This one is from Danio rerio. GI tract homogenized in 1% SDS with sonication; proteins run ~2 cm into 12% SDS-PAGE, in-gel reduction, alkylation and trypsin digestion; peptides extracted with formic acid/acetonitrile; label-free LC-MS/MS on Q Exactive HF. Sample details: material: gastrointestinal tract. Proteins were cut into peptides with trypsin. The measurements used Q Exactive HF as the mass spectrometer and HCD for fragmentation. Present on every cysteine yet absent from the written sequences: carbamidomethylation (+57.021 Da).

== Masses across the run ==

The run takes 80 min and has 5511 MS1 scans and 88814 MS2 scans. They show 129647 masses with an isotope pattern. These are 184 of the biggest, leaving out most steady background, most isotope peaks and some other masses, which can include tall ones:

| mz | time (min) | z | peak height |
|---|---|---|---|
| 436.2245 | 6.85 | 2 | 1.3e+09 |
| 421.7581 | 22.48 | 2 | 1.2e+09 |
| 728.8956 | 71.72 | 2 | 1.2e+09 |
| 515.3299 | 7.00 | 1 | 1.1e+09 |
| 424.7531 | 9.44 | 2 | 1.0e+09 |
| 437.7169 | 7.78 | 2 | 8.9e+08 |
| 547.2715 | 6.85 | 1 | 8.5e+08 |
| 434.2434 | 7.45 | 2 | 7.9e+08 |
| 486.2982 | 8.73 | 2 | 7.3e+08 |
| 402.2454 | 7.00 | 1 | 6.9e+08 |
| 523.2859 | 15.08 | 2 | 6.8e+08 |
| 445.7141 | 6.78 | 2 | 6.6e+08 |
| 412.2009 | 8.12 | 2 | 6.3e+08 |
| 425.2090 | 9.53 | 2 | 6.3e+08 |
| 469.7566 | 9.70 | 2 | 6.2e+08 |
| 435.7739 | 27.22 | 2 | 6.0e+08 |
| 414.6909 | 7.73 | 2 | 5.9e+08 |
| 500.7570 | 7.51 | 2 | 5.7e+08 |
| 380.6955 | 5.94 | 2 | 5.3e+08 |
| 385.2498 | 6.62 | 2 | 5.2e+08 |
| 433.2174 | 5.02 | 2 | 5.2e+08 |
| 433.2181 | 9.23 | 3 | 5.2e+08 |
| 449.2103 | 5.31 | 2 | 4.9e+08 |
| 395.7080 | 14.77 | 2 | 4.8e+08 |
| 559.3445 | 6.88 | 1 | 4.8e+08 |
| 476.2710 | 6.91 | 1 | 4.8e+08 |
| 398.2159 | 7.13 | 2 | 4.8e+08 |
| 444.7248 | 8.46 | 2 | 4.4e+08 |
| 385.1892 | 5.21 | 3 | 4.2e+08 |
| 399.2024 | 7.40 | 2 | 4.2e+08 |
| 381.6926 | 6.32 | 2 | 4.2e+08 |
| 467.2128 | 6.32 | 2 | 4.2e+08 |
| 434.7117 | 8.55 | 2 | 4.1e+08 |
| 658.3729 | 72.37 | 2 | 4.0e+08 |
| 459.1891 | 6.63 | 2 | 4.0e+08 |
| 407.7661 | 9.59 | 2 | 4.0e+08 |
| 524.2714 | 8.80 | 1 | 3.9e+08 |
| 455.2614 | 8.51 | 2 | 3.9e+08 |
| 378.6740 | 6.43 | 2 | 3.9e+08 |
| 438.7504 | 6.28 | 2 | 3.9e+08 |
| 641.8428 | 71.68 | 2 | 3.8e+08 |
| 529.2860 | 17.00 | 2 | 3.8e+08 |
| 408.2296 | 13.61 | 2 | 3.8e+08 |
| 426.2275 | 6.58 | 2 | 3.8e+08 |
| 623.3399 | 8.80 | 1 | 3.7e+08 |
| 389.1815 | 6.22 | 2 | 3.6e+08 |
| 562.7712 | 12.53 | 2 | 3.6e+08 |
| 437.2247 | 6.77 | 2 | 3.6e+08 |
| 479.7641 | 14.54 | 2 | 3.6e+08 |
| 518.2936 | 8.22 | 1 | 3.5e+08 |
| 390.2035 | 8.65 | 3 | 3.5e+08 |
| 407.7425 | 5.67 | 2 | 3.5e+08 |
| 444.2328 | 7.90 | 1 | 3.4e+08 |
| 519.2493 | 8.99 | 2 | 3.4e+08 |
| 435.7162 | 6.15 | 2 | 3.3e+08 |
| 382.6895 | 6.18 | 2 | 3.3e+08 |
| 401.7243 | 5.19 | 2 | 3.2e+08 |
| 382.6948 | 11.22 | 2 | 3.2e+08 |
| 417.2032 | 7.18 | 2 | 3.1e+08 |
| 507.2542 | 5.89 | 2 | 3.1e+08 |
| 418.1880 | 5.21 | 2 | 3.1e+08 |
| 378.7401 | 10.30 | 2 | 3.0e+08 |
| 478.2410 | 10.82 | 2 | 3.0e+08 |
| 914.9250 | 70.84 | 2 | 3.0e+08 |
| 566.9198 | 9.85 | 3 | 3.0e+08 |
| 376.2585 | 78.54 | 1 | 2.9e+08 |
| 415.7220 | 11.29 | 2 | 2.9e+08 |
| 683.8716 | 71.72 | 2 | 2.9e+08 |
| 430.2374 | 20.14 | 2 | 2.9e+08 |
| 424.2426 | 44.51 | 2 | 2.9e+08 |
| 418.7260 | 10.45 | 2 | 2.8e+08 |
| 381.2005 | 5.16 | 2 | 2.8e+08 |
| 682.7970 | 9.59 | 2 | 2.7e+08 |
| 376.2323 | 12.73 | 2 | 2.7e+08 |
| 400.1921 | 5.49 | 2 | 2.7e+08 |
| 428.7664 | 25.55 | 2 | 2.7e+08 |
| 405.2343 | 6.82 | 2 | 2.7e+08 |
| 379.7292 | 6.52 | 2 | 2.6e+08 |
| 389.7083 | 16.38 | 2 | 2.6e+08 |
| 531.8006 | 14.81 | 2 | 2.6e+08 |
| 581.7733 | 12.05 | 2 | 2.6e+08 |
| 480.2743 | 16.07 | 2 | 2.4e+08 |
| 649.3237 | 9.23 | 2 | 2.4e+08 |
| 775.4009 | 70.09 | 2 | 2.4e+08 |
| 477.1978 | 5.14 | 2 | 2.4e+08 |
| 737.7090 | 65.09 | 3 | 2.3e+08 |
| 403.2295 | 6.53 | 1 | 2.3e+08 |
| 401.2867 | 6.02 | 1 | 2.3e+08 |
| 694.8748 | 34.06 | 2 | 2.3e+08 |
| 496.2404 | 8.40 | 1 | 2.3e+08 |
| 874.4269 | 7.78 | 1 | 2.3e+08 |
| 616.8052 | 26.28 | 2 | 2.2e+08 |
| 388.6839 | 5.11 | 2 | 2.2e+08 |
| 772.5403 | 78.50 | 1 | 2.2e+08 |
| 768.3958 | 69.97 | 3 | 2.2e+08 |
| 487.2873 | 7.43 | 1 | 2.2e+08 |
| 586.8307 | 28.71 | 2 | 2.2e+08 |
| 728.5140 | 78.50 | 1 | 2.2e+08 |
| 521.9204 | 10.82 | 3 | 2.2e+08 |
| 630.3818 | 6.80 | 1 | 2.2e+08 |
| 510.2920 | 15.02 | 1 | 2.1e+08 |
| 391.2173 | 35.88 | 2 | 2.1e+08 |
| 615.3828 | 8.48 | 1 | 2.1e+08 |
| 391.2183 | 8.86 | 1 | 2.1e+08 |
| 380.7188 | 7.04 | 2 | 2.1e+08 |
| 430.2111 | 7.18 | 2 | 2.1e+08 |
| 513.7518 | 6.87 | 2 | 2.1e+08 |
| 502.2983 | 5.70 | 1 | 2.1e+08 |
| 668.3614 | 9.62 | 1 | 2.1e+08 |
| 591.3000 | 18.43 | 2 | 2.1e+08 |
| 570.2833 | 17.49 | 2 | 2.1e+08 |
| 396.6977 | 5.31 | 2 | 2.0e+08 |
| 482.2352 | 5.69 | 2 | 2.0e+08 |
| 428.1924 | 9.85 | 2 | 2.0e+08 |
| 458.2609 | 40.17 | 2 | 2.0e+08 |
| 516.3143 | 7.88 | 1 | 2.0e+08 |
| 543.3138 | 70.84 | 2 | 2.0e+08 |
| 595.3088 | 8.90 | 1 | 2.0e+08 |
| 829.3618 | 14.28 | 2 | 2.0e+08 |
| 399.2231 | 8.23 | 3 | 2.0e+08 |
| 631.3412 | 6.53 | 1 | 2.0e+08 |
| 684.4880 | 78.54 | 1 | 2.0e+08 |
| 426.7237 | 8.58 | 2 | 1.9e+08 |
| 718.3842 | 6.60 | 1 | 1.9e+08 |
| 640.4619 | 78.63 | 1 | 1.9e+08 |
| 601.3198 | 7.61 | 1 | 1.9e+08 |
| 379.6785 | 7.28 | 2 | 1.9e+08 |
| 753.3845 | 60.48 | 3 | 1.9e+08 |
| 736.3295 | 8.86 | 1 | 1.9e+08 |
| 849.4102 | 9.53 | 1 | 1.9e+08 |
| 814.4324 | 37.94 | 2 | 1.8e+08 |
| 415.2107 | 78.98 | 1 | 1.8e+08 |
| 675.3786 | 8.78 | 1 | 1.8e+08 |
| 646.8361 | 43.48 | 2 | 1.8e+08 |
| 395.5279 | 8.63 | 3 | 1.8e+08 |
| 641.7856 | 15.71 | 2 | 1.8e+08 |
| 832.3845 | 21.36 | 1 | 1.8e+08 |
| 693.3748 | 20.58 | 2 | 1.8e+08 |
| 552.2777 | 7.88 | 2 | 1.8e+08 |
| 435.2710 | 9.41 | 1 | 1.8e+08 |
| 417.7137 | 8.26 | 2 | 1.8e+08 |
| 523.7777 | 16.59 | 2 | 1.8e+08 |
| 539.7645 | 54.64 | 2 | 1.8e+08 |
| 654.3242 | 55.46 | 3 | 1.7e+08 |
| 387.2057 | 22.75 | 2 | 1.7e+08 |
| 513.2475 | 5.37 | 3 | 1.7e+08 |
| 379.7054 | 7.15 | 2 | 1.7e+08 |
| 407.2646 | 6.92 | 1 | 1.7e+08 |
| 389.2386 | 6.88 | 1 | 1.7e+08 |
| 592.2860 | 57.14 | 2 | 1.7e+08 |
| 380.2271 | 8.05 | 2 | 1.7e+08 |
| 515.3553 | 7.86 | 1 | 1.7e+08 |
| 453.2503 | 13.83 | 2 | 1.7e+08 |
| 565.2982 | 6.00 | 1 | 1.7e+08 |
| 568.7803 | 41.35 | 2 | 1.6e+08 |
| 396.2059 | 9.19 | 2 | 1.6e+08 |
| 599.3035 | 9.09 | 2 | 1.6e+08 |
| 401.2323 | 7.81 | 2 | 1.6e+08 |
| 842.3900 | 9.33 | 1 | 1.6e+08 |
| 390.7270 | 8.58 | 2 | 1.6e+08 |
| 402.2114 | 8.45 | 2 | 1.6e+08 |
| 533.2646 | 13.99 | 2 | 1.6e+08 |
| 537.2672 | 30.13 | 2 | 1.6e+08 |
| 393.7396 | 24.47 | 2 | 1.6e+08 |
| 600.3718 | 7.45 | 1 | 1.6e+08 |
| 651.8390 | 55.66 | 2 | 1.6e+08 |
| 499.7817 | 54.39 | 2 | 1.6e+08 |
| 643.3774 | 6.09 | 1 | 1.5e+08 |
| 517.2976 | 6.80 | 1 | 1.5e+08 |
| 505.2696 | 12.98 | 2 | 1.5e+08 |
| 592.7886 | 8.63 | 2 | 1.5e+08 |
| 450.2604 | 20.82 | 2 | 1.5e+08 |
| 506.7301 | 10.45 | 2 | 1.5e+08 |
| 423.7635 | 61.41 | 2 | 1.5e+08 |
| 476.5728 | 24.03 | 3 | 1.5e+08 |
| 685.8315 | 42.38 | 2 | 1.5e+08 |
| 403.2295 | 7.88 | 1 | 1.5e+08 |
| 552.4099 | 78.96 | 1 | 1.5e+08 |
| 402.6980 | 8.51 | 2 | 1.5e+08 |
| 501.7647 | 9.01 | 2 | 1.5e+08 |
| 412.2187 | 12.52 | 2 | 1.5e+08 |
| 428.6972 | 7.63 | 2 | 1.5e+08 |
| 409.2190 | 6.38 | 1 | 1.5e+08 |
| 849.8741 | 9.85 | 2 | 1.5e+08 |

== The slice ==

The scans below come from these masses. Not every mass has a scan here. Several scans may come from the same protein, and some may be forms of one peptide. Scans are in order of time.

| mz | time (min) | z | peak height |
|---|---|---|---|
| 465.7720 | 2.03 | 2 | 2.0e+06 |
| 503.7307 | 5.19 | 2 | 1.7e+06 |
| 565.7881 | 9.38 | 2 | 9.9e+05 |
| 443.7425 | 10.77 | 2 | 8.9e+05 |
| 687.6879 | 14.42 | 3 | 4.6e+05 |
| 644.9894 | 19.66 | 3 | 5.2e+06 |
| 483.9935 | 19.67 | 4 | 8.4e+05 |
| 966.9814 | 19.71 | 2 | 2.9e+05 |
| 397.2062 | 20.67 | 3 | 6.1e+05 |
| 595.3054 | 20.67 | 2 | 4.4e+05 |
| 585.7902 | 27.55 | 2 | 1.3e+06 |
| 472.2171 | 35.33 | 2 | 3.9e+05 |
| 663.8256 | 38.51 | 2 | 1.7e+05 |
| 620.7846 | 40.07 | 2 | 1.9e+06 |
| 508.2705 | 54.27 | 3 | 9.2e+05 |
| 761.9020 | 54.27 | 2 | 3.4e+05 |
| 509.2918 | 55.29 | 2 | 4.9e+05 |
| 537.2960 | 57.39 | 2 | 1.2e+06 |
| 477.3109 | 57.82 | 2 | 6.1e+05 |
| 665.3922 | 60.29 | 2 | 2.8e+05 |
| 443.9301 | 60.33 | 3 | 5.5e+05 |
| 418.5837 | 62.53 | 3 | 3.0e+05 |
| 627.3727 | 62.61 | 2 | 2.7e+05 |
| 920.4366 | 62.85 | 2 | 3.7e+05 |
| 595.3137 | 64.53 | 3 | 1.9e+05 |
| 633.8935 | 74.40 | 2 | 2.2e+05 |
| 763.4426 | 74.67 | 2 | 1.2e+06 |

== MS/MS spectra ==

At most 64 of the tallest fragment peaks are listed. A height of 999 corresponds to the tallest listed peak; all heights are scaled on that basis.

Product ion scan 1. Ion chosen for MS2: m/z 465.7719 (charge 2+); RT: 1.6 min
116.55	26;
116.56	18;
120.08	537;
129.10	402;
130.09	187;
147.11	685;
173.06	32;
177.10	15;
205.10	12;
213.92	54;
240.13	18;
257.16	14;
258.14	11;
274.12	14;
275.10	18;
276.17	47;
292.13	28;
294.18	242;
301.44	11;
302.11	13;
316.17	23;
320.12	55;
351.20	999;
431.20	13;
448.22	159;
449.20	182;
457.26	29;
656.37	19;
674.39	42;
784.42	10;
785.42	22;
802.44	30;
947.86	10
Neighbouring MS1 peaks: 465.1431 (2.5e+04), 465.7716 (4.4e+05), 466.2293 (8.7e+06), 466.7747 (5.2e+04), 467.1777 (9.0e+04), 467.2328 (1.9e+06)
Possible identities: {"KQLEREK": "weak, 55%", "something else": "weak, 45%"}
Peak identities: 129.10: y1-H2O, 130.09: y1-NH3, 147.11: y1, 240.13: b2-NH3, 257.16: b2, 258.14: y2-H2O, 457.26: precursor-NH3^2, 656.37: y5-H2O, 674.39: y5, 784.42: b6, 785.42: y6-NH3, 802.44: y6

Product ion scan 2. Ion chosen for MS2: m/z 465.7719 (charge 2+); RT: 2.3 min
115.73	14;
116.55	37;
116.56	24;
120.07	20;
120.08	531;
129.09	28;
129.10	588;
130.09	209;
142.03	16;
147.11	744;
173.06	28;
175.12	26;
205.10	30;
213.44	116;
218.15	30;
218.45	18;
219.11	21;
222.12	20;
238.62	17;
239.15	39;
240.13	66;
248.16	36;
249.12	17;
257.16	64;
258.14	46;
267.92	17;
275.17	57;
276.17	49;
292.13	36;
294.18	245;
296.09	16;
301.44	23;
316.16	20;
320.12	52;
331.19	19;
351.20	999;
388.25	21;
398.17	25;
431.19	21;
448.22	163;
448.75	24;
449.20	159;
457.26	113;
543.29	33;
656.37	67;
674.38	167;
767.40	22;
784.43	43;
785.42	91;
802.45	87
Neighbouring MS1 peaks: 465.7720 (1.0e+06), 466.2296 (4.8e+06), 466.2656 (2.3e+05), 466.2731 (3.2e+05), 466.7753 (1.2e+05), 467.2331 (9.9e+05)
Possible identities: {"KQGQTIQK": "very strong, 99%"}
Protein: Spectrin beta chain, non-erythrocytic 5 isoform X1 (sptbn5, A0AB32T6Z4)
Peak identities: 129.10: y1-H2O, 130.09: y1-NH3, 147.11: y1, 239.15: b2-H2O, 240.13: b2-NH3, 257.16: b2, 258.14: y2-NH3, 275.17: y2, 388.25: y3, 457.26: precursor-NH3^2, 543.29: b5, 656.37: b6, 674.38: y6, 767.40: b7-NH3, 784.43: b7, 785.42: y7-NH3, 802.45: y7

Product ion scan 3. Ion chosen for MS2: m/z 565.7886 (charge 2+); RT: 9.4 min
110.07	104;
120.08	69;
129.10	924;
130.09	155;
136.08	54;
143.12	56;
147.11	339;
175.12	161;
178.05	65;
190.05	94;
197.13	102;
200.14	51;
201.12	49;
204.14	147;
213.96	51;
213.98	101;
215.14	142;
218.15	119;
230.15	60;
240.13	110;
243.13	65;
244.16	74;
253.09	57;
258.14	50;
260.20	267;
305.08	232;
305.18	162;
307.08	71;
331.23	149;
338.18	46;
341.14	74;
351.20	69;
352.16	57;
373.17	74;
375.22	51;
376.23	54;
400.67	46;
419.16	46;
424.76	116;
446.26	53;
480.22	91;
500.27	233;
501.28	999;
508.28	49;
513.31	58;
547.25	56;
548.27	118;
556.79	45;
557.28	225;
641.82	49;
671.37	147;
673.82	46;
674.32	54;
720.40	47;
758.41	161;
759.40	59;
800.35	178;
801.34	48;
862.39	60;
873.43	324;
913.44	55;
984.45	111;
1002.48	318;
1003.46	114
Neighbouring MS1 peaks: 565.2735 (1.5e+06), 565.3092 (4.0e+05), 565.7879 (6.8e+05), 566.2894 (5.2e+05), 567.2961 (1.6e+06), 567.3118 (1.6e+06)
Possible identities: {"KEDSPQDLAK": "very strong, 99%"}
Protein: Sorbitol dehydrogenase (sord, F1Q713)
Peak identities: 129.10: y1-H2O, 130.09: y1-NH3, 147.11: y1, 200.14: y2-H2O, 201.12: y2-NH3, 218.15: y2, 230.15: a2, 240.13: b2-H2O, 258.14: b2, 331.23: y3, 341.14: int(PQD), 373.17: b3, 400.67: b7^2, 446.26: y4, 556.79: precursor-H2O^2, 557.28: precursor-NH3^2, 671.37: y6, 758.41: y7, 800.35: b7, 873.43: y8, 913.44: b8, 984.45: b9, 1002.48: y9

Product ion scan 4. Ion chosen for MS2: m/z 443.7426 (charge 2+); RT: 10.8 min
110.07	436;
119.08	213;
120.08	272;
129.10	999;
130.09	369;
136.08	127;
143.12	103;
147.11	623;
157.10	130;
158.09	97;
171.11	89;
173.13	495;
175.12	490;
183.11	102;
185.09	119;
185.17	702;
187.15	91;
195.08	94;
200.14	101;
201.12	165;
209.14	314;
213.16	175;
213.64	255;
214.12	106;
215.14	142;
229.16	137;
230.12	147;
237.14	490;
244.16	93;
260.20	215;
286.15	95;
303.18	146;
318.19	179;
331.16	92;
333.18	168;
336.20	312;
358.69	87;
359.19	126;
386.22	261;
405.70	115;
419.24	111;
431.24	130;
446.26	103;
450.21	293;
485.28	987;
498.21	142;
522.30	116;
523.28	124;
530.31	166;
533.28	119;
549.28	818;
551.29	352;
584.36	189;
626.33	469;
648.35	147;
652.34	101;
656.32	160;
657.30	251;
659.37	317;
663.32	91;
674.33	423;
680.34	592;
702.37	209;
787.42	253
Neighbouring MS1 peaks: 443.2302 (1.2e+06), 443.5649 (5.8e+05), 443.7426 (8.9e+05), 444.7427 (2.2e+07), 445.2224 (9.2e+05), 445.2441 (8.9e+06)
Possible identities: {"VIQDHFK": "strong, 90%"}
Protein: Spectrin beta chain, non-erythrocytic 5 isoform X1 (sptbn5, A0AB32T6Z4)
Peak identities: 110.07: immonium H, 120.08: immonium F, 129.10: y1-H2O, 130.09: y1-NH3, 147.11: y1, 185.17: a2, 213.16: b2, 431.24: y3, 656.32: y5-H2O, 657.30: y5-NH3, 674.33: y5, 787.42: y6

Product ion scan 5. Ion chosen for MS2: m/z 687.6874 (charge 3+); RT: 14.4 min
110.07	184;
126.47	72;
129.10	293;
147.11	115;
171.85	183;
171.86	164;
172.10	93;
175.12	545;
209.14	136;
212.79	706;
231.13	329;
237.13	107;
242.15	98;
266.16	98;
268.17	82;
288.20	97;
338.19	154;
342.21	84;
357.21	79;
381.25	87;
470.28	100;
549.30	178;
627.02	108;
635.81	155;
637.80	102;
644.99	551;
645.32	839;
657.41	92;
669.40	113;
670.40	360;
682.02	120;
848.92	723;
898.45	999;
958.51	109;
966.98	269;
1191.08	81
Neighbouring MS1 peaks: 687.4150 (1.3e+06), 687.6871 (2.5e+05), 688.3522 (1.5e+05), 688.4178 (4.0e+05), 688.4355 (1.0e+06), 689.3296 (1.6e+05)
Possible identities: {"KHVSEQDRPEEGLGPNIR": "strong, 90%"}
Protein: Dolichyl-diphosphooligosaccharide--protein glycosyltransferase subunit STT3B (stt3b, E7EZE2)
Peak identities: 110.07: immonium H, 175.12: y1, 266.16: b2, 268.17: int(LGP), 288.20: y2, 644.99: y17^3, 645.32: y17^3 iso1, 669.40: y6, 682.02: precursor-NH3^3, 848.92: y15^2, 898.45: y16^2, 966.98: y17^2

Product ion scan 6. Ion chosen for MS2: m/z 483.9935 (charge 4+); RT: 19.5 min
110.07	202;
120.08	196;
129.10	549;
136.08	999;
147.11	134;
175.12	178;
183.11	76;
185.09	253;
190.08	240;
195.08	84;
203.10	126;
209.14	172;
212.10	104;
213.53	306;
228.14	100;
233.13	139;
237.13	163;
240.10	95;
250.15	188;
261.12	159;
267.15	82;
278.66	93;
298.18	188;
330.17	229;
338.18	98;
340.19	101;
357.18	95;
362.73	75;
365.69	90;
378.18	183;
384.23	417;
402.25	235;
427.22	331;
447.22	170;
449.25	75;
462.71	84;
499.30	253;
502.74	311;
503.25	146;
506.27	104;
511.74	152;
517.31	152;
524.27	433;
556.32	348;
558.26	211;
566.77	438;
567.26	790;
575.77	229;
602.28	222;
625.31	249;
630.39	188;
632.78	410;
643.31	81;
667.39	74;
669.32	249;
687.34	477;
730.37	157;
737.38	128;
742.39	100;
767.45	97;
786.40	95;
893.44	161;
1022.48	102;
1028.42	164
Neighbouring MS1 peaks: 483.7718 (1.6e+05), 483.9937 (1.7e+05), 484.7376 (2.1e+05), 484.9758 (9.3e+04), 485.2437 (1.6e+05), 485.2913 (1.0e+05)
Possible identities: {"HVSEQDRPEEGLGPNIR": "strong, 90%"}
Protein: Dolichyl-diphosphooligosaccharide--protein glycosyltransferase subunit STT3B (stt3b, E7EZE2)
Peak identities: 110.07: immonium H, 175.12: y1, 209.14: a2, 237.13: b2, 250.15: y4^2, 278.66: y5^2, 402.25: y3, 499.30: y4, 556.32: y5, 632.78: b11^2

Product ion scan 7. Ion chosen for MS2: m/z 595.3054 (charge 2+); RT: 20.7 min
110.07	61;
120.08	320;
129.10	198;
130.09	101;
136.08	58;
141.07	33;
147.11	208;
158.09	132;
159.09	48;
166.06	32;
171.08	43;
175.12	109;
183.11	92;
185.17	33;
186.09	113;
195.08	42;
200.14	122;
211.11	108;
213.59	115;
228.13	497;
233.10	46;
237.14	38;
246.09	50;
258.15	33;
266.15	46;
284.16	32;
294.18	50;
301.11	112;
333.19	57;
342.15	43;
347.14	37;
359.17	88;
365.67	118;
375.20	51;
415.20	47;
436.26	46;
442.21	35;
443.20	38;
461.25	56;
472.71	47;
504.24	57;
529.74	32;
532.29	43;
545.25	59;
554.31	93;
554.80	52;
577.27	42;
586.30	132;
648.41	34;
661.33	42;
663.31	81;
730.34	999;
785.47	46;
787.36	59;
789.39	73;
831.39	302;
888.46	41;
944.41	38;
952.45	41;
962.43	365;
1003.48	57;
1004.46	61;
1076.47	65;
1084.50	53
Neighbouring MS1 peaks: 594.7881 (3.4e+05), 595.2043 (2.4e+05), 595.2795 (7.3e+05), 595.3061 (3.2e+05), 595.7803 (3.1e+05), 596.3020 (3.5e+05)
Possible identities: {"EM[+15.9949]QHLVAAFK": "very strong, 98%"}
Protein: Spectrin beta chain, non-erythrocytic 5 isoform X1 (sptbn5, A0AB32T6Z4)
Peak identities: 110.07: immonium H, 120.08: immonium F, 129.10: y1-H2O, 130.09: y1-NH3, 147.11: y1, 294.18: y2, 436.26: y4, 586.30: precursor-H2O^2, 648.41: y6, 785.47: y7

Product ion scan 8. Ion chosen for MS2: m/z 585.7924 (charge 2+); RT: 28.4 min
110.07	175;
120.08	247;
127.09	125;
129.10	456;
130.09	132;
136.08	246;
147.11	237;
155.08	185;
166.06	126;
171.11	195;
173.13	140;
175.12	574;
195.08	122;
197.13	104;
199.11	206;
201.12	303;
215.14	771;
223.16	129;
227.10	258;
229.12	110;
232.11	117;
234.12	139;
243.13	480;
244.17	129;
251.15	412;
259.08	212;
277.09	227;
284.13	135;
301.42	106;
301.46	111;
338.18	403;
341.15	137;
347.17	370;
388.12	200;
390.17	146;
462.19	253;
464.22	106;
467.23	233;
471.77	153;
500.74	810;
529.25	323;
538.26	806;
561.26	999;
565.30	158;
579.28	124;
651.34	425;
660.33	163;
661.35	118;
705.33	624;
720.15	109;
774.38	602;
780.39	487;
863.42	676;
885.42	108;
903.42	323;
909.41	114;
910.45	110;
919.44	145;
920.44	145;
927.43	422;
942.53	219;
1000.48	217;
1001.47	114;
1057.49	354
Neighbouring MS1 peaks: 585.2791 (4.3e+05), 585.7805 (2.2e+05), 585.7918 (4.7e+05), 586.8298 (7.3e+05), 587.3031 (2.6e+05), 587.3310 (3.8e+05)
Possible identities: {"IGPENVVDGDR": "very strong, 99%"}
Protein: Spectrin beta chain, non-erythrocytic 5 isoform X1 (sptbn5, A0AB32T6Z4)
Peak identities: 171.11: b2, 175.12: y1, 284.13: int(GPE), 341.15: int(PEN), 347.17: y3, 462.19: y4, 500.74: y9^2, 529.25: y10^2, 561.26: y5, 660.33: y6, 774.38: y7, 863.42: b9-H2O, 885.42: y8-H2O, 903.42: y8, 1000.48: y9, 1057.49: y10

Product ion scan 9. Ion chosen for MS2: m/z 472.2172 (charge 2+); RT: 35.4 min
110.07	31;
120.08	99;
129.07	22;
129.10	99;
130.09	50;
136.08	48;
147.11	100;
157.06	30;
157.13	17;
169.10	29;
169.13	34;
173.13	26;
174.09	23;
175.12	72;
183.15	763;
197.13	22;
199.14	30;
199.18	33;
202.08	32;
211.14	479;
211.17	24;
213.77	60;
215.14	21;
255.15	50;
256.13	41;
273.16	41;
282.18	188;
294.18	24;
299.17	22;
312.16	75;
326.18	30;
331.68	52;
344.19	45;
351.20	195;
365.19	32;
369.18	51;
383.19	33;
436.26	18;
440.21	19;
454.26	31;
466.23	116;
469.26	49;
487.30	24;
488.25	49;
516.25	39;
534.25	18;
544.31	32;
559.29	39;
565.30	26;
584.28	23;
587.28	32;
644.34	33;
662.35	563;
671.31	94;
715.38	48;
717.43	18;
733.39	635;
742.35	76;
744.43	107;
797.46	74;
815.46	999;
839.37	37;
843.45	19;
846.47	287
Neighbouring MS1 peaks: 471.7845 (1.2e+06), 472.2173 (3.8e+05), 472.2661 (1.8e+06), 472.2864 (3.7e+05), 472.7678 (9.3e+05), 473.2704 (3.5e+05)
Possible identities: {"NSASDFFR": "strong, 90%"}
Protein: Nuclear pore complex protein Nup205 isoform X1 (nup205, A0A8M9PFD6)
Peak identities: 120.08: immonium F, 174.09: a2, 175.12: y1, 202.08: b2, 469.26: y3, 584.28: y4, 671.31: y5, 742.35: y6

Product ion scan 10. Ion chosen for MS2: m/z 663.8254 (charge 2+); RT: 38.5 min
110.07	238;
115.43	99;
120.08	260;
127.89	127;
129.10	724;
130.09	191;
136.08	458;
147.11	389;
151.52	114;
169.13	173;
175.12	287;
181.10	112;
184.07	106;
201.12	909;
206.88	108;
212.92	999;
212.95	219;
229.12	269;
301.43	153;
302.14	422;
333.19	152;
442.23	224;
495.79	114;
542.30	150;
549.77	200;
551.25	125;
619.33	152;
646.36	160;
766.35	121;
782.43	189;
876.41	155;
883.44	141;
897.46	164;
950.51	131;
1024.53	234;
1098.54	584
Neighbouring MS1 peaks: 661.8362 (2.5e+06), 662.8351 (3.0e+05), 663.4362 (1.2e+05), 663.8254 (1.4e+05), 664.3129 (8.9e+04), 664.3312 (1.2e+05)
Possible identities: {"DIGGSDAGLAHWK": "strong, 90%"}
Protein: Nuclear pore complex protein Nup98-Nup96 (nup98, E7F981)
Peak identities: 110.07: immonium H, 129.10: y1-H2O, 130.09: y1-NH3, 147.11: y1, 201.12: a2, 229.12: b2, 333.19: y2, 549.77: y11^2, 782.43: y7, 897.46: y8, 1098.54: y11

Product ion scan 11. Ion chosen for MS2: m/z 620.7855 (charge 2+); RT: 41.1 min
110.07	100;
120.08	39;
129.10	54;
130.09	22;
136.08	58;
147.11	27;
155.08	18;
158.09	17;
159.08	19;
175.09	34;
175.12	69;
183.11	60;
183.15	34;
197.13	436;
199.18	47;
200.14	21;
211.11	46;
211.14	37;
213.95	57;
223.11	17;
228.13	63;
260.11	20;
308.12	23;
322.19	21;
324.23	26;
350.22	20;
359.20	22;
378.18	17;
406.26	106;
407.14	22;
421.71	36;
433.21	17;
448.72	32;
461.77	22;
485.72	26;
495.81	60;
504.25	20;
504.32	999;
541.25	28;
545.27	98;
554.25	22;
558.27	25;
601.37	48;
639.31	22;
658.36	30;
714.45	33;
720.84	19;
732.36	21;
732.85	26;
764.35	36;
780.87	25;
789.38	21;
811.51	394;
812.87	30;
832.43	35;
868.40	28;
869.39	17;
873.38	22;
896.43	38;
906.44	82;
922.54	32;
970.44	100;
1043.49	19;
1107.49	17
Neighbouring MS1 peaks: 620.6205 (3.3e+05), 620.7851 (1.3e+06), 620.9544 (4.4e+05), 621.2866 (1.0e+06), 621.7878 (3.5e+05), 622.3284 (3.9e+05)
Possible identities: no confident match

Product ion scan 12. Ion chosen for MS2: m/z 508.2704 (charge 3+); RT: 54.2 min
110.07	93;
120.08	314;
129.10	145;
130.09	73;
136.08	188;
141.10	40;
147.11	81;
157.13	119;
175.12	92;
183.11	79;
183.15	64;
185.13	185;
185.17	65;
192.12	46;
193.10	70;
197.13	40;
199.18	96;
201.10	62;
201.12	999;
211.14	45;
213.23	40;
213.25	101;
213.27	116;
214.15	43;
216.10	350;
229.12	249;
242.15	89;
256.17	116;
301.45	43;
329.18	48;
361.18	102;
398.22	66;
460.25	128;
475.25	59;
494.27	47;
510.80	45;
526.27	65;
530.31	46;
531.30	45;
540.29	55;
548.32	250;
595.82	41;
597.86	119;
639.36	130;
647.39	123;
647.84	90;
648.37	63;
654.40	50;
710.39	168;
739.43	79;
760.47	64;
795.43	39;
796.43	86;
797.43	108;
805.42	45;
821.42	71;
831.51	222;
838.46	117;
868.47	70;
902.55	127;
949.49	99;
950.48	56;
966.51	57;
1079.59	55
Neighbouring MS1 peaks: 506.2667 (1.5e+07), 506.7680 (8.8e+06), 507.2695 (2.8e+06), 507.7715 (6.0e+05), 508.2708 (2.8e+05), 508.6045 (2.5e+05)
Possible identities: {"DLSQIQQAIQNHK": "very strong, 99%"}
Protein: Spectrin beta chain, non-erythrocytic 5 isoform X1 (sptbn5, A0AB32T6Z4)
Peak identities: 110.07: immonium H, 129.10: y1-H2O, 130.09: y1-NH3, 147.11: y1, 201.12: a2, 229.12: b2, 329.18: int(LSQ), 398.22: y3, 475.25: y8-NH3^2, 526.27: y4, 595.82: y10-NH3^2, 639.36: y5, 647.84: y11^2, 710.39: y6, 821.42: y7-NH3, 838.46: y7, 949.49: y8-NH3, 966.51: y8, 1079.59: y9

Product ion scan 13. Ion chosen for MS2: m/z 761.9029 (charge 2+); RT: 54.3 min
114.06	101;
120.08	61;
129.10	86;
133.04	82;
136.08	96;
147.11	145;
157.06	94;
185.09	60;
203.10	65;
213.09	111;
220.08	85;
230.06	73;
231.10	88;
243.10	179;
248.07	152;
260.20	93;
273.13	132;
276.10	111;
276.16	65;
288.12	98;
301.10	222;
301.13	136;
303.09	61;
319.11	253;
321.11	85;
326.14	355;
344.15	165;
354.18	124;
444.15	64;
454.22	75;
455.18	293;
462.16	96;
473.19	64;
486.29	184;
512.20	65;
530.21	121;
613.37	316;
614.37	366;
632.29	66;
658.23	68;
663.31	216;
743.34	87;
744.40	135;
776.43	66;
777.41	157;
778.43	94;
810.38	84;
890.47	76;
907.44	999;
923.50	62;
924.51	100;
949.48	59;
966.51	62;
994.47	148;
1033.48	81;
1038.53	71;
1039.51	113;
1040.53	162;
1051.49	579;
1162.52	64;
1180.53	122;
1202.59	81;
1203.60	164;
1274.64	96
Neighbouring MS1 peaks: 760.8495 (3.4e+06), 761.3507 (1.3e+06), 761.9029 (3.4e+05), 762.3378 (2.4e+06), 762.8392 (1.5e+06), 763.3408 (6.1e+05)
Possible identities: {"DLSQIQQAIQNHK": "weak, 60%", "something else": "weak, 40%"}
Protein: Spectrin beta chain, non-erythrocytic 5 isoform X1 (sptbn5, A0AB32T6Z4), if the peptide is right
Peak identities: 129.10: y1-H2O, 147.11: y1, 949.48: y8-NH3, 966.51: y8
Further peaks fit a co-eluting peptide: CSAYDFYPQQIK [z=2] - 248.07: b2, 260.20: y2, 319.11: b3, 613.37: y5, 776.43: y6, 923.50: y7, 1038.53: y8

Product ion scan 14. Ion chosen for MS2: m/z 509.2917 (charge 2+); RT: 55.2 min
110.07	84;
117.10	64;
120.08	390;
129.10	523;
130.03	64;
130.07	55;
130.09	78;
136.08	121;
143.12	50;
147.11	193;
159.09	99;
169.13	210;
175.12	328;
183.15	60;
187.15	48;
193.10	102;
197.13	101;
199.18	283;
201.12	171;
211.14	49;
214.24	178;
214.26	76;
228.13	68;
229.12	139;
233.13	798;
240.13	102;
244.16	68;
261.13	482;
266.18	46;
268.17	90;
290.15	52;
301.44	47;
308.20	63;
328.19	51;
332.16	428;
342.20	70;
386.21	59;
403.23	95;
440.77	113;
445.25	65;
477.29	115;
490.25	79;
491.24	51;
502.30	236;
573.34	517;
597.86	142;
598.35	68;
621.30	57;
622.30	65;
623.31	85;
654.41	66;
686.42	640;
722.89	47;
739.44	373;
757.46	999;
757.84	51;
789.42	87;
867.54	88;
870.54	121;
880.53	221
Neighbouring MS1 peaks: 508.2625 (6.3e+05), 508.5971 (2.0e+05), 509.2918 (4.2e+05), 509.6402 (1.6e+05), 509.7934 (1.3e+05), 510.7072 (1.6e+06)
Possible identities: {"M[+15.9949]LALAVLDR": "very strong, 99%"}
Protein: Nuclear pore complex protein Nup205 isoform X1 (nup205, A0A8M9PFD6)
Peak identities: 175.12: y1, 197.13: b2-CH4SO, 201.12: int(LD-CO), 229.12: int(LD), 233.13: a2, 261.13: b2, 268.17: b3-CH4SO, 290.15: y2, 332.16: b3, 386.21: y3-NH3, 403.23: y3, 445.25: b4, 477.29: precursor-CH4SO^2, 502.30: y4, 573.34: y5, 686.42: y6, 757.46: y7, 870.54: y8

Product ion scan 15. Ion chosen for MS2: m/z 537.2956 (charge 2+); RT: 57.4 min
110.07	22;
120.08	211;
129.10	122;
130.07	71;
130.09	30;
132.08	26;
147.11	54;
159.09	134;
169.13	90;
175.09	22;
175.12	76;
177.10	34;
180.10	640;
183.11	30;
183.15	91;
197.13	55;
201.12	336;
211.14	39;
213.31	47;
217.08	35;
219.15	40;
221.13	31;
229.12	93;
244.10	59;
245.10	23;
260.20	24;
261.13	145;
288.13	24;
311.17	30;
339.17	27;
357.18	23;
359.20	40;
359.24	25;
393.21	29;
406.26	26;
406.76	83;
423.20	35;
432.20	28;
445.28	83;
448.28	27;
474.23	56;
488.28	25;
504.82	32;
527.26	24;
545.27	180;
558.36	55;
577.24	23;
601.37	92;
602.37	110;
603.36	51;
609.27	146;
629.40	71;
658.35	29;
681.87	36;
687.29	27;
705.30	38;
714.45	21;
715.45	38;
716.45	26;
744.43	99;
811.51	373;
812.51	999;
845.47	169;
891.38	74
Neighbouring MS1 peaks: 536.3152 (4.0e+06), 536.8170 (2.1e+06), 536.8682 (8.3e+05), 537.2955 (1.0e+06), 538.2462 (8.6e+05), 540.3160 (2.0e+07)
Possible identities: {"DLTDALGQIK": "very strong, 99%"}
Protein: Spectrin beta chain, non-erythrocytic 5 isoform X1 (sptbn5, A0AB32T6Z4)
Peak identities: 129.10: y1-H2O, 130.09: y1-NH3, 147.11: y1, 201.12: a2, 229.12: b2, 260.20: y2, 445.28: y4, 558.36: y5, 629.40: y6, 744.43: y7, 845.47: y8

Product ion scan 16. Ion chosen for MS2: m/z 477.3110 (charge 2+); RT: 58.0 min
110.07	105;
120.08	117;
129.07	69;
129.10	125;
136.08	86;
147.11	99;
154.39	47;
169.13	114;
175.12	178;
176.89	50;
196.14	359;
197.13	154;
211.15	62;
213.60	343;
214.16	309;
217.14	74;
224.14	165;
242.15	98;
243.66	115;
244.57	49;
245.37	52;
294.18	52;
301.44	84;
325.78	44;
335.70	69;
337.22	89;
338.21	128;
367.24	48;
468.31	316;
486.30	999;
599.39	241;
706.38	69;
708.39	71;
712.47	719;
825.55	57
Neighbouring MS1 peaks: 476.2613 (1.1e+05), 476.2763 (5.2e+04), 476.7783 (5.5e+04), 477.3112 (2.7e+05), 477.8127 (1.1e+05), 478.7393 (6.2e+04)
Possible identities: {"QILLPTLR": "very strong, 98%"}
Protein: Nuclear pore complex protein Nup205 isoform X1 (nup205, A0A8M9PFD6)
Peak identities: 175.12: y1, 211.15: int(LP), 214.16: a2, 224.14: b2-H2O, 242.15: b2, 243.66: y4^2, 337.22: b3-H2O, 338.21: b3-NH3, 468.31: precursor-H2O^2, 486.30: y4, 599.39: y5, 712.47: y6, 825.55: y7

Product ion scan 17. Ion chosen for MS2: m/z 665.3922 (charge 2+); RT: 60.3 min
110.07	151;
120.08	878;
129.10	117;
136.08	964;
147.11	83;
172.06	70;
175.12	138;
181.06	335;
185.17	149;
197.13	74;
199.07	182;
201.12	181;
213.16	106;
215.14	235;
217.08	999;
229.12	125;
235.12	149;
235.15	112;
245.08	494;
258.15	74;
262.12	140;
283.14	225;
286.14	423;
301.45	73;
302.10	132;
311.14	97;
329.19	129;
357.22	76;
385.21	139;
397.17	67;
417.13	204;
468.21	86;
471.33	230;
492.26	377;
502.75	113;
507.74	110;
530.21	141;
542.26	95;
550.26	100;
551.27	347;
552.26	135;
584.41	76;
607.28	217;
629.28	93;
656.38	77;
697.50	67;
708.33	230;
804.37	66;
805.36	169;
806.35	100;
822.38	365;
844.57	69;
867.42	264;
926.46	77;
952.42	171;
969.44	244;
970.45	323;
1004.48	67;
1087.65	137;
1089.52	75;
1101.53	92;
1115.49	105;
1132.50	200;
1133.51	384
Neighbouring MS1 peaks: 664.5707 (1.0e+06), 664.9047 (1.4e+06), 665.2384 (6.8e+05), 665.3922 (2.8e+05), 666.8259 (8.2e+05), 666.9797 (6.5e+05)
Possible identities: {"EIGADFLLPVKK": "very strong, 99%"}
Protein: Sorbitol dehydrogenase (sord, F1Q713)
Peak identities: 120.08: immonium F, 129.10: y1-H2O, 147.11: y1, 215.14: a2, 468.21: b5-H2O, 471.33: y4, 584.41: y5, 697.50: y6, 844.57: y7, 1087.65: y10

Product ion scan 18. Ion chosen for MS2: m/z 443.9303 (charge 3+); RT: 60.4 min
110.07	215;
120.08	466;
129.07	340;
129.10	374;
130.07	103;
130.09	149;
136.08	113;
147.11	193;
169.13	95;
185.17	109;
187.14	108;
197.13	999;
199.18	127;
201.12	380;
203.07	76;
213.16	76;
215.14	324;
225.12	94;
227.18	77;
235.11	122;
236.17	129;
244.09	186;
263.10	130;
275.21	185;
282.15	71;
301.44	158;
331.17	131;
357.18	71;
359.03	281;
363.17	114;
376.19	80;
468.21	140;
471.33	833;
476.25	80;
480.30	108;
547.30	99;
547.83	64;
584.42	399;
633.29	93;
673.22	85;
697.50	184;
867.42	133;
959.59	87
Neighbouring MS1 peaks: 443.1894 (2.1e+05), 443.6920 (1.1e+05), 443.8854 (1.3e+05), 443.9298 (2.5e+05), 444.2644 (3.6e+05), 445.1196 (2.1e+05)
Same neutral mass as scan 17, at another charge and at about the same time. Shared peaks include scan 17's y1, y4, y5 and y6.
Possible identities: {"EIGADFLLPVKK": "very strong, 99%"}
Protein: Sorbitol dehydrogenase (sord, F1Q713)
Peak identities: 120.08: immonium F, 129.07: int(GA), 129.10: y1-H2O, 130.09: y1-NH3, 147.11: y1, 169.13: int(PV-CO), 197.13: int(PV), 199.18: int(LL-CO), 215.14: a2, 225.12: b2-H2O, 227.18: int(LL), 236.17: y4^2, 244.09: int(GAD), 263.10: int(DF), 275.21: y2, 282.15: b3-H2O, 357.18: int(IGAD), 376.19: int(DFL), 468.21: b5-H2O, 471.33: y4, 480.30: y8^2, 584.42: y5, 633.29: b6, 697.50: y6, 959.59: y8

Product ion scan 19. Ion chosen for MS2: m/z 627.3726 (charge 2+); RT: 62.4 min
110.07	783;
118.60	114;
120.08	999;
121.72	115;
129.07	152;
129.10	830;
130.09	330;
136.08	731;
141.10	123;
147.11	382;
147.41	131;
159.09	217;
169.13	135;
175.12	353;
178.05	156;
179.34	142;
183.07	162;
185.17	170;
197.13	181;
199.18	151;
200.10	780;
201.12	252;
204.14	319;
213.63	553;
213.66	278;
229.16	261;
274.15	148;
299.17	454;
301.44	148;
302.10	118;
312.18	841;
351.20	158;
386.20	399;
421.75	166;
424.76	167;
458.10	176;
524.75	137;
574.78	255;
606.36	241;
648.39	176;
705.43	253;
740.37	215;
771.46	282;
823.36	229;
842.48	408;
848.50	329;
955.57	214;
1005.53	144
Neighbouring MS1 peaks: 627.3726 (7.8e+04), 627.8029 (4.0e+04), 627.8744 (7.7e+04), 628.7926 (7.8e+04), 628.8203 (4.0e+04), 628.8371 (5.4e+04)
Possible identities: {"AQVLHVLAAFGK": "very strong, 99%"}
Protein: Nuclear pore complex protein Nup205 isoform X1 (nup205, A0A8M9PFD6)
Peak identities: 110.07: immonium H, 120.08: immonium F, 129.10: y1-H2O, 130.09: y1-NH3, 147.11: y1, 183.07: b2-NH3, 200.10: b2, 204.14: y2, 299.17: b3, 351.20: y3, 421.75: y8^2, 606.36: y6, 648.39: b6, 705.43: y7, 842.48: y8, 955.57: y9

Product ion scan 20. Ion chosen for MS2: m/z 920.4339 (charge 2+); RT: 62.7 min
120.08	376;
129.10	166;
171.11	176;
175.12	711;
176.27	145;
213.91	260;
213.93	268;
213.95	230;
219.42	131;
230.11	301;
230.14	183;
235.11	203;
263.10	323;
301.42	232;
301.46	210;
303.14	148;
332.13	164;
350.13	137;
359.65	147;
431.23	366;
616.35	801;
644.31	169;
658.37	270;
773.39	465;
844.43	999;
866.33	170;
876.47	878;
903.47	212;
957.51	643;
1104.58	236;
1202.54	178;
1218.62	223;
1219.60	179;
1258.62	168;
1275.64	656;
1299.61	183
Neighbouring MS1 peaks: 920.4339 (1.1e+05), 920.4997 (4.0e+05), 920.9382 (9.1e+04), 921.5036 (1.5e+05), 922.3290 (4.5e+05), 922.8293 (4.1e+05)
Possible identities: {"DFSSQGNFLADNIQQR": "very strong, 99%"}
Protein: Spectrin beta chain, non-erythrocytic 5 isoform X1 (sptbn5, A0AB32T6Z4)
Peak identities: 120.08: immonium F, 175.12: y1, 235.11: a2, 263.10: b2, 332.13: b3-H2O, 350.13: b3, 431.23: y3, 658.37: y5, 773.39: y6, 844.43: y7, 866.33: b8-NH3, 957.51: y8, 1104.58: y9, 1218.62: y10, 1258.62: y11-NH3, 1275.64: y11

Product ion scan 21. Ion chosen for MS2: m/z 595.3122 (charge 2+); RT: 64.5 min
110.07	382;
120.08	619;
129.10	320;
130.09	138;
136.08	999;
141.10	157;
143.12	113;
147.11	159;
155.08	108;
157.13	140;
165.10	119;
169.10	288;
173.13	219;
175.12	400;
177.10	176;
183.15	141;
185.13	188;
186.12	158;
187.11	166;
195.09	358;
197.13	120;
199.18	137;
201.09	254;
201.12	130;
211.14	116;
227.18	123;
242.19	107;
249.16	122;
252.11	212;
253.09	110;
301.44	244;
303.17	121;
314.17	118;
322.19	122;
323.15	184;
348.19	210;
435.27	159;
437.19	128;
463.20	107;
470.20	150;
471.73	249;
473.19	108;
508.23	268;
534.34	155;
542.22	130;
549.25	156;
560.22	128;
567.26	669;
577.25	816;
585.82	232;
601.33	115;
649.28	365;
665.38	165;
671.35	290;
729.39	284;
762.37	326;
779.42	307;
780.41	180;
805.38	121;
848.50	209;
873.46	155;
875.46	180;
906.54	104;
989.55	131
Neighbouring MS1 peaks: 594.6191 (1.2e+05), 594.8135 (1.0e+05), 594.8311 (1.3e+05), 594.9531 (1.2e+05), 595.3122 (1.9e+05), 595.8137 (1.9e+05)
Possible identities: {"EALLIWCQR at M+1": "strong, 90%"}
Protein: Spectrin beta chain, non-erythrocytic 5 isoform X1 (sptbn5, A0AB32T6Z4)
Peak identities: 175.12: y1, 201.09: b2, 303.17: y2, 314.17: b3, 463.20: y3, 649.28: y4, 762.37: y5, 875.46: y6

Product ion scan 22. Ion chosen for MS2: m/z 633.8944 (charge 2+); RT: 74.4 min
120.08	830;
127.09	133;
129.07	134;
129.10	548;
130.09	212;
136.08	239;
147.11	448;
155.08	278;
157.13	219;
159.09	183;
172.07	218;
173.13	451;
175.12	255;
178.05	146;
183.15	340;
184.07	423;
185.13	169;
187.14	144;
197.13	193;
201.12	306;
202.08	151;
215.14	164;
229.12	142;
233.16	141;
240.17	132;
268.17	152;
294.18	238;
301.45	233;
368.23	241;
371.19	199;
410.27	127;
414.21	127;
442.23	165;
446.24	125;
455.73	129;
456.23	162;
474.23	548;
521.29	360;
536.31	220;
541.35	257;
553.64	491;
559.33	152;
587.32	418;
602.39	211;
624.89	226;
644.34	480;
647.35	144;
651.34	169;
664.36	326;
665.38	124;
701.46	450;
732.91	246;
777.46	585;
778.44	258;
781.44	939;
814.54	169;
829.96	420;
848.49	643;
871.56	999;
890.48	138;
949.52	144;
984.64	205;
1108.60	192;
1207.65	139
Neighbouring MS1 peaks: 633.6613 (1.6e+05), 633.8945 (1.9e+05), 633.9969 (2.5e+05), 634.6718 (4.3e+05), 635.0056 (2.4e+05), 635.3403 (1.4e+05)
Possible identities: {"GAGPIGLVSLLAAK": "very strong, 99%"}
Protein: Sorbitol dehydrogenase (sord, F1Q713)
Peak identities: 129.07: b2, 129.10: y1-H2O, 130.09: y1-NH3, 147.11: y1, 201.12: y2-NH3, 541.35: y11^2, 602.39: y6, 624.89: precursor-H2O^2, 701.46: y7, 814.54: y8, 871.56: y9, 984.64: y10

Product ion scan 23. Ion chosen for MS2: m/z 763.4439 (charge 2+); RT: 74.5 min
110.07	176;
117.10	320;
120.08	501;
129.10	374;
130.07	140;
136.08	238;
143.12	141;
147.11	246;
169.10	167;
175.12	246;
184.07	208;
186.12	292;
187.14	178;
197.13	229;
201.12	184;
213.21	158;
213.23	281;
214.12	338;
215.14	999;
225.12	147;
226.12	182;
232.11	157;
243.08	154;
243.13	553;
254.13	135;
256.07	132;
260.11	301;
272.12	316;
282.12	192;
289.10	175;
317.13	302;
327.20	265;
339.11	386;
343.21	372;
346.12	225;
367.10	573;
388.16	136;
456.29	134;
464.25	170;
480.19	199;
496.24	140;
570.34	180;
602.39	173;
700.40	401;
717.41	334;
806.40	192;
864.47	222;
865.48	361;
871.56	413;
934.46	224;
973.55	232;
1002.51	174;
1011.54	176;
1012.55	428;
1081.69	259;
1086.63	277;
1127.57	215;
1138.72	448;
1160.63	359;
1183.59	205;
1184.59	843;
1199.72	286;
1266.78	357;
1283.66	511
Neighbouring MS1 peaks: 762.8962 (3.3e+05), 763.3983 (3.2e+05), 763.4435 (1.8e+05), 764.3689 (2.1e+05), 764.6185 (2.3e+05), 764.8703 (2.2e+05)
Compared with scan 22, the neutral mass is about 259.10 Da heavier. Shared peaks include scan 22's y1, y6 and y9. Shifted by that mass: scan 22's b2 to 388.16 (b4 here).
Possible identities: {"VCGAGPIGLVSLLAAK": "very strong, 99%"}
Protein: Sorbitol dehydrogenase (sord, F1Q713)
Peak identities: 129.10: y1-H2O, 147.11: y1, 201.12: y2-NH3, 232.11: a2, 260.11: b2, 317.13: b3, 388.16: b4, 602.39: y6, 871.56: y9, 1011.54: b11, 1081.69: y11, 1138.72: y12, 1266.78: y14

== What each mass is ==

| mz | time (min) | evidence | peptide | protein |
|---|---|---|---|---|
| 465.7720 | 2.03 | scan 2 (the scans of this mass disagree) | KQGQTIQK | sptbn5 |
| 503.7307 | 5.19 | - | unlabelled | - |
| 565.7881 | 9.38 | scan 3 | KEDSPQDLAK | sord |
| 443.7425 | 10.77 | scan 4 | VIQDHFK | sptbn5 |
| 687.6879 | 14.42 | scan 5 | KHVSEQDRPEEGLGPNIR | stt3b |
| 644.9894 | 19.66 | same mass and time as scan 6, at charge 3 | HVSEQDRPEEGLGPNIR | stt3b |
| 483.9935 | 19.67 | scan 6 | HVSEQDRPEEGLGPNIR | stt3b |
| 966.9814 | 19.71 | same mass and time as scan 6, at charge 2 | HVSEQDRPEEGLGPNIR | stt3b |
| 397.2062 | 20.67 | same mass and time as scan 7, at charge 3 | EM[+15.9949]QHLVAAFK | sptbn5 |
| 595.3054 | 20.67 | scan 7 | EM[+15.9949]QHLVAAFK | sptbn5 |
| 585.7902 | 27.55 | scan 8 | IGPENVVDGDR | sptbn5 |
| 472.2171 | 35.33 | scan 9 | NSASDFFR | nup205 |
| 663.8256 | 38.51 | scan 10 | DIGGSDAGLAHWK | nup98 |
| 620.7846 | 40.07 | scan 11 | unlabelled | - |
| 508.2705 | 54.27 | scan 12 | DLSQIQQAIQNHK | sptbn5 |
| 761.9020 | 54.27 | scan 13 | DLSQIQQAIQNHK (uncertain) | sptbn5, if the peptide is right |
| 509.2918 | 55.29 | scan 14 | M[+15.9949]LALAVLDR | nup205 |
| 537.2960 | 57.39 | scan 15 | DLTDALGQIK | sptbn5 |
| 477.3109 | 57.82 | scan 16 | QILLPTLR | nup205 |
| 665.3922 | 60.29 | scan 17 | EIGADFLLPVKK | sord |
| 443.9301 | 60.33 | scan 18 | EIGADFLLPVKK | sord |
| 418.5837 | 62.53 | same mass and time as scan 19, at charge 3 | AQVLHVLAAFGK | nup205 |
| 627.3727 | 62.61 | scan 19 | AQVLHVLAAFGK | nup205 |
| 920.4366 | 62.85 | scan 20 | DFSSQGNFLADNIQQR | sptbn5 |
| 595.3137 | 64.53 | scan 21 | EALLIWCQR at M+1 | sptbn5 |
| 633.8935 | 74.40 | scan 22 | GAGPIGLVSLLAAK | sord |
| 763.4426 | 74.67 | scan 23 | VCGAGPIGLVSLLAAK | sord |

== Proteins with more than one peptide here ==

- Scans 2, 4, 7, 8, 12, 15, 20 and 21: 8 peptides of Spectrin beta chain, non-erythrocytic 5 isoform X1 (sptbn5, A0AB32T6Z4). These scans cover residues 103-113, 150-158, 254-261, 309-318, 638-650, 1359-1365, 1915-1924 and 2933-2948 of its 4133 residues. Scan 13 may belong here too.
- Scans 3, 17, 18, 22 and 23: 4 peptides of Sorbitol dehydrogenase (sord, F1Q713). These scans cover residues 174-189 and 211-231 of its 354 residues.
- Scans 5 and 6: 2 peptides of Dolichyl-diphosphooligosaccharide--protein glycosyltransferase subunit STT3B (stt3b, E7EZE2). These scans cover residues 500-517 of its 805 residues.
- Scans 9, 14, 16 and 19: 4 peptides of Nuclear pore complex protein Nup205 isoform X1 (nup205, A0A8M9PFD6). These scans cover residues 645-656, 1475-1483, 1599-1606 and 1792-1799 of its 1999 residues.